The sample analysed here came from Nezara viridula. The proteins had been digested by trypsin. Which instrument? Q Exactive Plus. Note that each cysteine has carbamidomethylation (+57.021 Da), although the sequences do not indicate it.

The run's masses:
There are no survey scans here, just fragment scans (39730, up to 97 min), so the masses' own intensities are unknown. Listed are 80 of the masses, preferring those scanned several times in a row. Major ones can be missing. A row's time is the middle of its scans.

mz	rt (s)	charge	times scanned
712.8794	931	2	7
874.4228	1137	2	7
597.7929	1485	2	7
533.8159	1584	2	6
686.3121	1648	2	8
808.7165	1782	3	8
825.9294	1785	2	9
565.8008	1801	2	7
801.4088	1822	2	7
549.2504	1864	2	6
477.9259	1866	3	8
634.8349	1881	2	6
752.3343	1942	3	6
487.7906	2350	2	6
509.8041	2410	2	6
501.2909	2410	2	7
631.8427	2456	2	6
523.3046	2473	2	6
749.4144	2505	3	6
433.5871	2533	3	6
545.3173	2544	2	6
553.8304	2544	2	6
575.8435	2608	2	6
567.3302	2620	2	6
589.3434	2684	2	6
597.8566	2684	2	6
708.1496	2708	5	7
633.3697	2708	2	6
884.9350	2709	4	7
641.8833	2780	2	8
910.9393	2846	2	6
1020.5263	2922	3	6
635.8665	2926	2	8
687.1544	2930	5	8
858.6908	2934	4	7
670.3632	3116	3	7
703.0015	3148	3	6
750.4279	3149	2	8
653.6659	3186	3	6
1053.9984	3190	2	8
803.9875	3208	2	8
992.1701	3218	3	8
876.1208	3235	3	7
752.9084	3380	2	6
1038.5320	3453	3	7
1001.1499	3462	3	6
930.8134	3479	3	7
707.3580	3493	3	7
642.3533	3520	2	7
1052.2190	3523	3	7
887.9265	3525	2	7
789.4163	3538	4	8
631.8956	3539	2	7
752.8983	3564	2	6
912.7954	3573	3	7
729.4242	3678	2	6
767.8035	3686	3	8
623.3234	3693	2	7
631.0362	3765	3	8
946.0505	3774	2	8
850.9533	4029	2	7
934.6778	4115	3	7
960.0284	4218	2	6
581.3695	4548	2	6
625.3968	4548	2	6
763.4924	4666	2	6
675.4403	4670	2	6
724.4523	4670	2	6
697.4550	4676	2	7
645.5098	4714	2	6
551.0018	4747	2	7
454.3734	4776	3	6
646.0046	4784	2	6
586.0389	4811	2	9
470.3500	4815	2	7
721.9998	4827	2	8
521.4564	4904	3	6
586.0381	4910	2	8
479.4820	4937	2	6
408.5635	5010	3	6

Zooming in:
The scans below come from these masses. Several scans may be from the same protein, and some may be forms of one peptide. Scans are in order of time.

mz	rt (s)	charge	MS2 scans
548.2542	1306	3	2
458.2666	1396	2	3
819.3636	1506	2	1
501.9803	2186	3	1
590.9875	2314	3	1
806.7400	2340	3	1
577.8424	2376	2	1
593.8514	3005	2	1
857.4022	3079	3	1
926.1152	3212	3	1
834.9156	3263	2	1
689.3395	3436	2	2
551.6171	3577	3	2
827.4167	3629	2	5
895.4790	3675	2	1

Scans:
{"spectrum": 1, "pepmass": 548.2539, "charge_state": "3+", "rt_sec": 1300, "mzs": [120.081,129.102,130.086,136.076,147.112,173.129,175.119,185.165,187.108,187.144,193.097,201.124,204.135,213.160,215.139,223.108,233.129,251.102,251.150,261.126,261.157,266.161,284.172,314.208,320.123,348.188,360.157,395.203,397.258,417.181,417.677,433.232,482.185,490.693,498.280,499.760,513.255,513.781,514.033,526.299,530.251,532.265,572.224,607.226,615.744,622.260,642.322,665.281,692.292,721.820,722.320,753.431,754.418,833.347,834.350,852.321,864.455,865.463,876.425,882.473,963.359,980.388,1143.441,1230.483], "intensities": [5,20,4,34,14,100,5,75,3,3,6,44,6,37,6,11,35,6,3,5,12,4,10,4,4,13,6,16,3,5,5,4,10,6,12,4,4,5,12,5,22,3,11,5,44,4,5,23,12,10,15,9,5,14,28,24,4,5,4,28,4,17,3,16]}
Putative peptide: TVIVSYQCCHGYR (confident, 99%)
Explained peaks: 136.076: Y immonium, 173.129: a2, 175.119: y1, 185.165: int VI-28, 187.108: int VS, 201.124: b2, 213.160: int VI, 223.108: int SY-28, 251.102: int SY, 314.208: b3, 395.203: y3, 482.185: y7-17^2, 490.693: y7^2, 532.265: y4, 572.224: y8^2, 607.226: y9-17^2, 615.744: y9^2, 665.281: y10^2, 692.292: y5, 721.820: y11^2, 722.320: y11^2+i, 852.321: y6, 963.359: y7-17, 980.388: y7, 1143.441: y8, 1230.483: y9

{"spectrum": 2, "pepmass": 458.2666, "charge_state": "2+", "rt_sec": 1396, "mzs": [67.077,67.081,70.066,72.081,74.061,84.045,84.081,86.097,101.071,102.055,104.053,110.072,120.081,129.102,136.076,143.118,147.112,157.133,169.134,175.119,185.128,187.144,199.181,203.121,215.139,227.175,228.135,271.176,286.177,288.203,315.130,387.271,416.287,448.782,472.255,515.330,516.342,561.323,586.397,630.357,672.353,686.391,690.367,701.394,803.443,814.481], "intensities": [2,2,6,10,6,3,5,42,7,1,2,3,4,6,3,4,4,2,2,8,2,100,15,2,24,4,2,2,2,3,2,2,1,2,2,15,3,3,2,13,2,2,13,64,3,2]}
Putative peptide: TLADQVIR (confident, 99%)
Explained peaks: 72.081: V immonium, 74.061: a1, 84.045: Q-17 immonium, 86.097: L/I immonium, 101.071: Q immonium, 157.133: int LA-28, 175.119: y1, 185.128: int LA, 187.144: a2, 215.139: b2, 228.135: int QV, 271.176: y2-17, 286.177: b3, 288.203: y2, 315.130: int ADQ, 387.271: y3, 515.330: y4, 630.357: y5, 701.394: y6, 814.481: y7

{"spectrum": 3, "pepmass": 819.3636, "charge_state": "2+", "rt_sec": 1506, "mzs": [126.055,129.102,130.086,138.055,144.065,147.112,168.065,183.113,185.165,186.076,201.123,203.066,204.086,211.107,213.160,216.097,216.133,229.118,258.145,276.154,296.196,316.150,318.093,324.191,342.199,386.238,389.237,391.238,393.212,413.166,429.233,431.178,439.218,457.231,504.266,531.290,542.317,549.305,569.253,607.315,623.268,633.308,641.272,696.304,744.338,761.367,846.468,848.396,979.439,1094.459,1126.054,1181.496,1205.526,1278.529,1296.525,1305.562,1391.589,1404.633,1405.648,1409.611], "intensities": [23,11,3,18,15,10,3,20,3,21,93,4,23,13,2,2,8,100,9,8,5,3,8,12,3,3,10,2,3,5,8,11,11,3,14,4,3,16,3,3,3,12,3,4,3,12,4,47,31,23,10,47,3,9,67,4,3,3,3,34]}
Putative peptide: EVIDSDMSQEDLEK (confident, 99%)
Explained peaks: 129.102: y1-18, 130.086: y1-17, 147.112: y1, 185.165: int VI-28, 201.123: a2, 203.066: int DS, 211.107: b2-18, 213.160: int VI, 216.097: int SQ, 229.118: b2, 258.145: y2-18, 276.154: y2, 316.150: int IDS, 318.093: int DSD, 324.191: b3-18, 342.199: b3, 389.237: y3, 429.233: a4, 431.178: int IDSD, 439.218: b4-18, 457.231: b4, 504.266: y4, 633.308: y5, 641.272: b6-18, 696.304: y12-18^2, 744.338: y6-17, 761.367: y6, 848.396: y7, 979.439: y8, 1094.459: y9, 1181.496: y10, 1296.525: y11, 1391.589: y12-18, 1409.611: y12

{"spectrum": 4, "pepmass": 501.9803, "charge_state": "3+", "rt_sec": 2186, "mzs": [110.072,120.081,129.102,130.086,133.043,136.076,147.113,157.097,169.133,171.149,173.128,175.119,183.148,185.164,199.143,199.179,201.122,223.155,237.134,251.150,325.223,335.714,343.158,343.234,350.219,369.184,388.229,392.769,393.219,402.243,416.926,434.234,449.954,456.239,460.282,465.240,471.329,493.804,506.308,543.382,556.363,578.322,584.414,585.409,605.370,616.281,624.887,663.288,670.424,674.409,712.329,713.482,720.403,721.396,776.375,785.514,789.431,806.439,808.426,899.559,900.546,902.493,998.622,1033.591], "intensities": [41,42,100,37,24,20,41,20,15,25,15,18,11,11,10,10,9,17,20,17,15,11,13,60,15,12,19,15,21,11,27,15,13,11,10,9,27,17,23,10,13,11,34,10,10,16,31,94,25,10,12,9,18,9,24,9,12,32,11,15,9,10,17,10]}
Putative peptide: GVVHIVDSLIKPVK (confident, 99%)
Explained peaks: 110.072: H immonium, 129.102: a2, 130.086: y1-17, 147.113: y1, 157.097: b2, 171.149: int VV-28, 173.128: int SL-28, 199.143: int VV, 201.122: int SL, 223.155: int HI-28, 237.134: int VH, 251.150: int HI, 325.223: y3-18, 343.234: y3, 350.219: int VHI, 392.769: y7^2, 393.219: b4, 416.926: y11^3, 471.329: y4, 506.308: b5, 556.363: y10^2, 584.414: y5, 605.370: b6, 624.887: y11^2, 720.403: b7, 789.431: b8-18, 899.559: y8, 998.622: y9, 1033.591: b10

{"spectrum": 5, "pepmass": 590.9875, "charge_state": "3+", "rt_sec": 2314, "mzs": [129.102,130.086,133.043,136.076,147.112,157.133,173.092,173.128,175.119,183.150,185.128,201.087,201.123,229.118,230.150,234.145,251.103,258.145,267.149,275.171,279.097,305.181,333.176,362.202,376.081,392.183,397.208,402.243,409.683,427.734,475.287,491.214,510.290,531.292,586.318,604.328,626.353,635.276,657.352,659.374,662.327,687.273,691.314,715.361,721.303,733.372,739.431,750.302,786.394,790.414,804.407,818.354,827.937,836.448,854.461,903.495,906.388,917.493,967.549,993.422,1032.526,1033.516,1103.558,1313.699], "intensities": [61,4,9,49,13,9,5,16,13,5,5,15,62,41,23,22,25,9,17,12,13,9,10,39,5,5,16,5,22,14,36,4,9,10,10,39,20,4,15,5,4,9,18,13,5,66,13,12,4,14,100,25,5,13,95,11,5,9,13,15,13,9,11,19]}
Putative peptide: VETKPIADIAEELGASK (confident, 99%)
Explained peaks: 129.102: y1-18, 130.086: y1-17, 147.112: y1, 157.133: int IA-28, 173.092: y4-17^2, 185.128: int IA, 201.087: int AE, 201.123: a2, 229.118: b2, 230.150: int TK, 234.145: y2, 305.181: y3, 362.202: y4, 397.208: int PIAD, 427.734: b8^2, 475.287: y5, 510.290: int PIADI, 586.318: y6-18, 604.328: y6, 657.352: y13^2, 715.361: y7-18, 733.372: y7, 739.431: b7, 786.394: y8-18, 804.407: y8, 827.937: y16-17^2, 836.448: y16^2, 854.461: b8, 917.493: y9, 967.549: b9, 1032.526: y10, 1103.558: y11, 1313.699: y13

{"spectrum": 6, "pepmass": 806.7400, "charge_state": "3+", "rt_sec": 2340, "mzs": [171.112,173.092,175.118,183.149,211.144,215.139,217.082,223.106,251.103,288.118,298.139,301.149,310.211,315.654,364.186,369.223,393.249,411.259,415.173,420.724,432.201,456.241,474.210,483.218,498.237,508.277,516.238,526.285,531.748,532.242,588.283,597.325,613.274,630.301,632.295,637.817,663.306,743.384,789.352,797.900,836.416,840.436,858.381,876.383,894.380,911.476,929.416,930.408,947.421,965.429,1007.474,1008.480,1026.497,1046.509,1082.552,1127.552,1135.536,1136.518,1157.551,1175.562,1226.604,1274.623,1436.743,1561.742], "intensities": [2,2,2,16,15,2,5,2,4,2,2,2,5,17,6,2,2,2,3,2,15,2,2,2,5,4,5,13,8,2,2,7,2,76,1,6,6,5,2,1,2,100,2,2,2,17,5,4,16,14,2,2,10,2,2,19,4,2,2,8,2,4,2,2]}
Putative peptide: no confident match

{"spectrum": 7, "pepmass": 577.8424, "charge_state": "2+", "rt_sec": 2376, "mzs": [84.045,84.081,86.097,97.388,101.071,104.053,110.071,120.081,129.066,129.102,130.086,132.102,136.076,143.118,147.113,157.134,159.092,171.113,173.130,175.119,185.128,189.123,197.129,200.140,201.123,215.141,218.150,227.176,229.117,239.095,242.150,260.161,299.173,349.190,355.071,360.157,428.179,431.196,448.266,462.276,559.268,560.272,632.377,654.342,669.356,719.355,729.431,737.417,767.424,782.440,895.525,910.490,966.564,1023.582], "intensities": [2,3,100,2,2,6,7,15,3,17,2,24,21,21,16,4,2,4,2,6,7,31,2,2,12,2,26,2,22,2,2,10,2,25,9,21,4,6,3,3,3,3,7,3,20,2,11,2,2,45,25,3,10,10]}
Putative peptide: KPNSEIILAGI (confident, 99%)
Explained peaks: 84.045: E-18 immonium, 84.081: K-17 immonium, 86.097: L/I immonium, 101.071: int AG-28, 129.066: int AG, 132.102: y1, 157.134: int LA-28, 171.113: y2-18, 185.128: int LA, 189.123: y2, 227.176: int II, 242.150: y3-18, 260.161: y3, 428.179: int PNSE, 448.266: b8^2, 654.342: int PNSEII, 669.356: b6, 782.440: b7, 895.525: b8, 966.564: b9, 1023.582: b10

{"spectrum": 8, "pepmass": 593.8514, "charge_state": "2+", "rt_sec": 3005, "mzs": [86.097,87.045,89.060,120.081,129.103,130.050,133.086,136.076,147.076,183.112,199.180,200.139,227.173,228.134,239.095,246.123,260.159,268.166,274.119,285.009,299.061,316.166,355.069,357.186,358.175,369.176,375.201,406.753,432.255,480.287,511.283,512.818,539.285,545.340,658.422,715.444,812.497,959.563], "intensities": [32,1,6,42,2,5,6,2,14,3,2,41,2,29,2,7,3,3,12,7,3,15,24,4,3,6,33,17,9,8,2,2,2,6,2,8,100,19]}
Putative peptide: NLFPGLLGISR (confident, 99%)
Explained peaks: 86.097: L/I immonium, 120.081: F immonium, 199.180: int LL-28, 200.139: a2, 227.173: int LL, 228.134: b2, 268.166: int PGL, 358.175: b3-17, 375.201: b3, 406.753: y8^2, 432.255: y4, 480.287: y9^2, 545.340: y5, 658.422: y6, 715.444: y7, 812.497: y8, 959.563: y9

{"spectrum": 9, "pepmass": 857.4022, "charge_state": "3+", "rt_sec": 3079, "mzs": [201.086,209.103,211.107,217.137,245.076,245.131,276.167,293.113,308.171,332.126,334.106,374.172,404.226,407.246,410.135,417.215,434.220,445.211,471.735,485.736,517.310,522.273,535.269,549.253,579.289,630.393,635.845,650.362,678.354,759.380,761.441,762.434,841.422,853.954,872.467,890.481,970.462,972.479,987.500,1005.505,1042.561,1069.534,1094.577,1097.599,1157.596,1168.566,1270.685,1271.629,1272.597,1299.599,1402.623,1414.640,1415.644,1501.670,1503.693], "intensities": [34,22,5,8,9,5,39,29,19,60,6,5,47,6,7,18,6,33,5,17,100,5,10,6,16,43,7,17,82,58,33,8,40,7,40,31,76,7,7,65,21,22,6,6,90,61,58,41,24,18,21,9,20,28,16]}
Putative peptide: AHVVDGVYEVSDMYDEMILQTR (confident, 99%)
Explained peaks: 209.103: b2, 217.137: int MI-28, 245.076: int DE, 245.131: int MI, 276.167: y2, 293.113: int YE, 308.171: b3, 334.106: int SDM, 374.172: int EMI, 404.226: y3, 407.246: b4, 410.135: int DMY, 485.736: b9^2, 517.310: y4, 522.273: b5, 535.269: b10^2, 579.289: b6, 630.393: y5, 650.362: a7, 678.354: b7, 761.441: y6, 841.422: b8, 872.467: y7-18, 890.481: y7, 970.462: b9, 987.500: y8-18, 1005.505: y8, 1069.534: b10, 1168.566: y9, 1299.599: y10, 1402.623: b13, 1414.640: y11, 1501.670: y12

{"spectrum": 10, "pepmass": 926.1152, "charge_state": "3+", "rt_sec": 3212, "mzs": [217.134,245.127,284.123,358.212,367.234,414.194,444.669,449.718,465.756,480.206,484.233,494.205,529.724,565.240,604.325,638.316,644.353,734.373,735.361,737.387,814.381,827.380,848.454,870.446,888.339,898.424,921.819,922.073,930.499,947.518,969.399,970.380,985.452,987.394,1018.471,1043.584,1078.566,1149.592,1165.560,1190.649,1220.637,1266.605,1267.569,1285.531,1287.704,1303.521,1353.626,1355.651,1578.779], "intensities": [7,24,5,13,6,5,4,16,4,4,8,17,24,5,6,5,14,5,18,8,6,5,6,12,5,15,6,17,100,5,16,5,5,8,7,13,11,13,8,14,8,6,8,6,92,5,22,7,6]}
Putative peptide: EPICCNNVAASSWPFLPVSQSLSGR (probable, 90%)
Explained peaks: 217.134: int PF-28, 245.127: int PF, 358.212: int PFL, 465.756: y9^2, 644.353: y12^2, 734.373: y7, 737.387: y13^2, 888.339: b7, 930.499: y9, 969.399: b8-18, 970.380: b8-17, 987.394: b8, 1043.584: y10, 1190.649: y11, 1266.605: y23-18^2, 1285.531: b12-18, 1287.704: y12, 1303.521: b12

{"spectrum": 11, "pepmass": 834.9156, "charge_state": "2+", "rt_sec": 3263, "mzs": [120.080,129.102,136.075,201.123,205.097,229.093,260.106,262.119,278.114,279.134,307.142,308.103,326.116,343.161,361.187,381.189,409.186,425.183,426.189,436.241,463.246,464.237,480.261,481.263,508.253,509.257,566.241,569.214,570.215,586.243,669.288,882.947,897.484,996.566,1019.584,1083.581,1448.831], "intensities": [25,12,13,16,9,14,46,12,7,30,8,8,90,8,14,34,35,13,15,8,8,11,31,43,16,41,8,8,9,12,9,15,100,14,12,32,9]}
Putative peptide: DINNESVPVLM(ox)FFK (probable, 90%)
Explained peaks: 120.080: F immonium, 129.102: y1-18, 201.123: a2, 343.161: b3, 569.214: b5-17, 586.243: b5, 897.484: y7, 996.566: y8, 1019.584: y9-64, 1083.581: y9

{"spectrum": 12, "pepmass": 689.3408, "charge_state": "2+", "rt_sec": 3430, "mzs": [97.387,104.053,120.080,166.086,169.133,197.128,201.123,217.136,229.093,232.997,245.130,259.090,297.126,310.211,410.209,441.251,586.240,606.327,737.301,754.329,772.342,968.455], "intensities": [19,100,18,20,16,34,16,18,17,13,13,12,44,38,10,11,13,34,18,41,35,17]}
Putative peptide: DINNESVPVLMF (probable, 90%)
Explained peaks: 104.053: M immonium, 120.080: F immonium, 166.086: y1, 169.133: int VP-28, 197.128: int VP, 201.123: a2, 217.136: int LM-28, 229.093: int NN, 245.130: int LM, 297.126: y2, 310.211: int PVL, 410.209: y3, 441.251: int PVLM, 586.240: b5, 606.327: y5, 754.329: b7-18, 772.342: b7, 968.455: b9

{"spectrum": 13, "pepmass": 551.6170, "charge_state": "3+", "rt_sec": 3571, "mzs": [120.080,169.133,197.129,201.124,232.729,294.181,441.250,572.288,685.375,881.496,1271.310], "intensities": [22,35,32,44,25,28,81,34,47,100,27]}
Compared with scan 12, this peptide measures about 275.16 Da heavier. Shifted by that mass: that scan's y1 to 441.250 (y3 here), y2 to 572.288 (y4 here), y3 to 685.375 (y5 here), y5 to 881.496 (y7 here).
Putative peptide: DINNESVPVLMFFK (probable, 90%)
Explained peaks: 120.080: F immonium, 169.133: int VP-28, 197.129: int VP, 201.124: a2, 294.181: y2, 441.250: y3, 572.288: y4, 685.375: y5, 881.496: y7

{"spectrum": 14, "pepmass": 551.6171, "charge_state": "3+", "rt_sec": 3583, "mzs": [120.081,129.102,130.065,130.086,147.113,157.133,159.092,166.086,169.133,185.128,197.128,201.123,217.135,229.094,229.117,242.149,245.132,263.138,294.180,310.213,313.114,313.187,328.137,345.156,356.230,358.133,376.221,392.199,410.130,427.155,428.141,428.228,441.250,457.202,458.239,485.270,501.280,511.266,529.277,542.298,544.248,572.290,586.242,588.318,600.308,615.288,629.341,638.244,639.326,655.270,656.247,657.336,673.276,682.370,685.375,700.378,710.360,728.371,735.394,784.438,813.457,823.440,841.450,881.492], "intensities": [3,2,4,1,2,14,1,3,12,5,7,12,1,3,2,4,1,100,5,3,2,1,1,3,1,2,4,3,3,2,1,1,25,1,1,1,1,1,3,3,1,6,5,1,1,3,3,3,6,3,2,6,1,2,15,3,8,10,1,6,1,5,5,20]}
Same precursor as scan 13 and at about the same time. The peaks in common include scan 13's y2, y3, y4, y5 and y7.
Putative peptide: DINNESVPVLMFFK (confident, 99%)
Explained peaks: 120.081: F immonium, 129.102: y1-18, 130.086: y1-17, 147.113: y1, 201.123: a2, 229.117: b2, 294.180: y2, 310.213: int PVL, 358.133: int NNE, 392.199: int LMF, 441.250: y3, 457.202: b4, 572.290: y4, 586.242: b5, 588.318: int PVLMF, 655.270: b6-18, 656.247: b6-17, 673.276: b6, 685.375: y5, 784.438: y6, 881.492: y7

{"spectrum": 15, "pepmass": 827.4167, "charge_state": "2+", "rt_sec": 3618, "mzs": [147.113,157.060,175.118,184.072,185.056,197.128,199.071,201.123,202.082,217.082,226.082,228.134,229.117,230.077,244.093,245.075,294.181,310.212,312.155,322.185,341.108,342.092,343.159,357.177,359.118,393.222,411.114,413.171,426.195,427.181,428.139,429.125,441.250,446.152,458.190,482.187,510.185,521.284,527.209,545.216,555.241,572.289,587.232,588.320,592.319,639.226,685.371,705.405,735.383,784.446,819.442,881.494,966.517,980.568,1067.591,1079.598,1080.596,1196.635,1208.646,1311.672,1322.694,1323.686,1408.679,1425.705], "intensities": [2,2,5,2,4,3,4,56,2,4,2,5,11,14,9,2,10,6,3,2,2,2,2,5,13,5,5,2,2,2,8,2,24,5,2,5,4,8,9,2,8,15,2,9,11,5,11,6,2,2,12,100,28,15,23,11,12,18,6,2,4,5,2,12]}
Compared with scan 14, this peptide measures about 0.99 Da heavier. Shared peaks include scan 14's b2, y1, y2, y3, y4, y5, y6 and y7. Moved by the same mass: that scan's b4 to 458.190, b5 to 587.232.
Putative peptide: DINN(deam)ESVPVLMFFK (confident, 98%)
Explained peaks: 147.113: y1, 197.128: int VP, 199.071: int ES-18, 201.123: a2, 202.082: int NN(deam)-28, 217.082: int ES, 228.134: int IN, 229.117: b2, 230.077: int NN(deam), 245.075: int N(deam)E, 294.181: y2, 310.212: int PVL, 341.108: int NN(deam)E-18, 343.159: b3, 359.118: int NN(deam)E, 441.250: y3, 446.152: int NN(deam)ES, 458.190: b4, 572.289: y4, 587.232: b5, 588.320: int PVLMF, 685.371: y5, 784.446: y6, 881.494: y7, 980.568: y8, 1067.591: y9, 1196.635: y10, 1311.672: y11, 1408.679: y12-17, 1425.705: y12

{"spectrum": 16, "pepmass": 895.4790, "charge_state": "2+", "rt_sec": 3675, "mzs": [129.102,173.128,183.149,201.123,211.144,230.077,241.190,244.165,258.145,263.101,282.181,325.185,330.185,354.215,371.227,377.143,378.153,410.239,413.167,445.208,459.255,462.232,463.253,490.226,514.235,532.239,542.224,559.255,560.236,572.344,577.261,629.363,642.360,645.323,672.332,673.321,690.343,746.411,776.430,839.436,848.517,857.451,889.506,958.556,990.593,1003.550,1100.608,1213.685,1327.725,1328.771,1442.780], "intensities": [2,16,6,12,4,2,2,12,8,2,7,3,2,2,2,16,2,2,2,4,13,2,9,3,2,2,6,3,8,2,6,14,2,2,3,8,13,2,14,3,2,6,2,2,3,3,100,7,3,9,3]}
Putative peptide: SIFDNLPNIFGISQPK (confident, 99%)
Explained peaks: 129.102: y1-18, 173.128: a2, 183.149: int LP-28, 201.123: b2, 211.144: int LP, 230.077: int DN, 244.165: y2, 258.145: int GIS, 263.101: int FD, 325.185: int NLP, 330.185: b3-18, 354.215: y3-18, 377.143: int FDN, 445.208: b4-18, 459.255: y4, 490.226: int IFDN, 559.255: b5-18, 560.236: b5-17, 572.344: y5, 577.261: b5, 629.363: y6, 642.360: int PNIFGI, 672.332: b6-18, 673.321: b6-17, 690.343: b6, 776.430: y7, 889.506: y8, 1003.550: y9, 1100.608: y10, 1213.685: y11, 1327.725: y12, 1442.780: y13

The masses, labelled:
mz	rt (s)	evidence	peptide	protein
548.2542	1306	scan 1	TVIVSYQCCHGYR	FAS1 domain-containing protein (A0A9P0E940)
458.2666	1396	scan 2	TLADQVIR	FAS1 domain-containing protein (A0A9P0E940)
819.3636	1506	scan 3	EVIDSDMSQEDLEK	FAS1 domain-containing protein (A0A9P0E940)
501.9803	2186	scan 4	GVVHIVDSLIKPVK	FAS1 domain-containing protein (A0A9P0E940)
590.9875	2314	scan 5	VETKPIADIAEELGASK	FAS1 domain-containing protein (A0A9P0E940)
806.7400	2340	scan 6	unknown	-
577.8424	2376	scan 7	KPNSEIILAGI	FAS1 domain-containing protein (A0A9P0E940)
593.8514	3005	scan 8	NLFPGLLGISR	FAS1 domain-containing protein (A0A9P0E940)
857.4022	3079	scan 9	AHVVDGVYEVSDMYDEMILQTR	FAS1 domain-containing protein (A0A9P0E940)
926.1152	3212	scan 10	EPICCNNVAASSWPFLPVSQSLSGR	FAS1 domain-containing protein (A0A9P0E940)
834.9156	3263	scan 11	DINNESVPVLM(ox)FFK	Translationally-controlled tumor protein homolog (A0A9P0ME22)
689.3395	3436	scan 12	DINNESVPVLMF	Translationally-controlled tumor protein homolog (A0A9P0ME22)
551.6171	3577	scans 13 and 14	DINNESVPVLMFFK	Translationally-controlled tumor protein homolog (A0A9P0ME22)
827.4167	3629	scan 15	DINN(deam)ESVPVLMFFK	Translationally-controlled tumor protein homolog (A0A9P0ME22)
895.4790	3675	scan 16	SIFDNLPNIFGISQPK	FAS1 domain-containing protein (A0A9P0E940)

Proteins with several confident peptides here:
- Scans 1, 2, 3, 4, 5, 7, 8, 9, 10 and 16: 10 peptides of FAS1 domain-containing protein (NEZAVI_LOCUS4502, A0A9P0E940). These scans cover residues 87-102, 160-172, 183-199, 261-282, 314-327, 502-515, 546-556, 652-659, 665-689 and 741-751 of its 751 residues.
- Scans 11, 12, 13, 14 and 15: 2 peptides of Translationally-controlled tumor protein homolog (NEZAVI_LOCUS6380, A0A9P0ME22). These scans cover residues 151-164 of its 172 residues.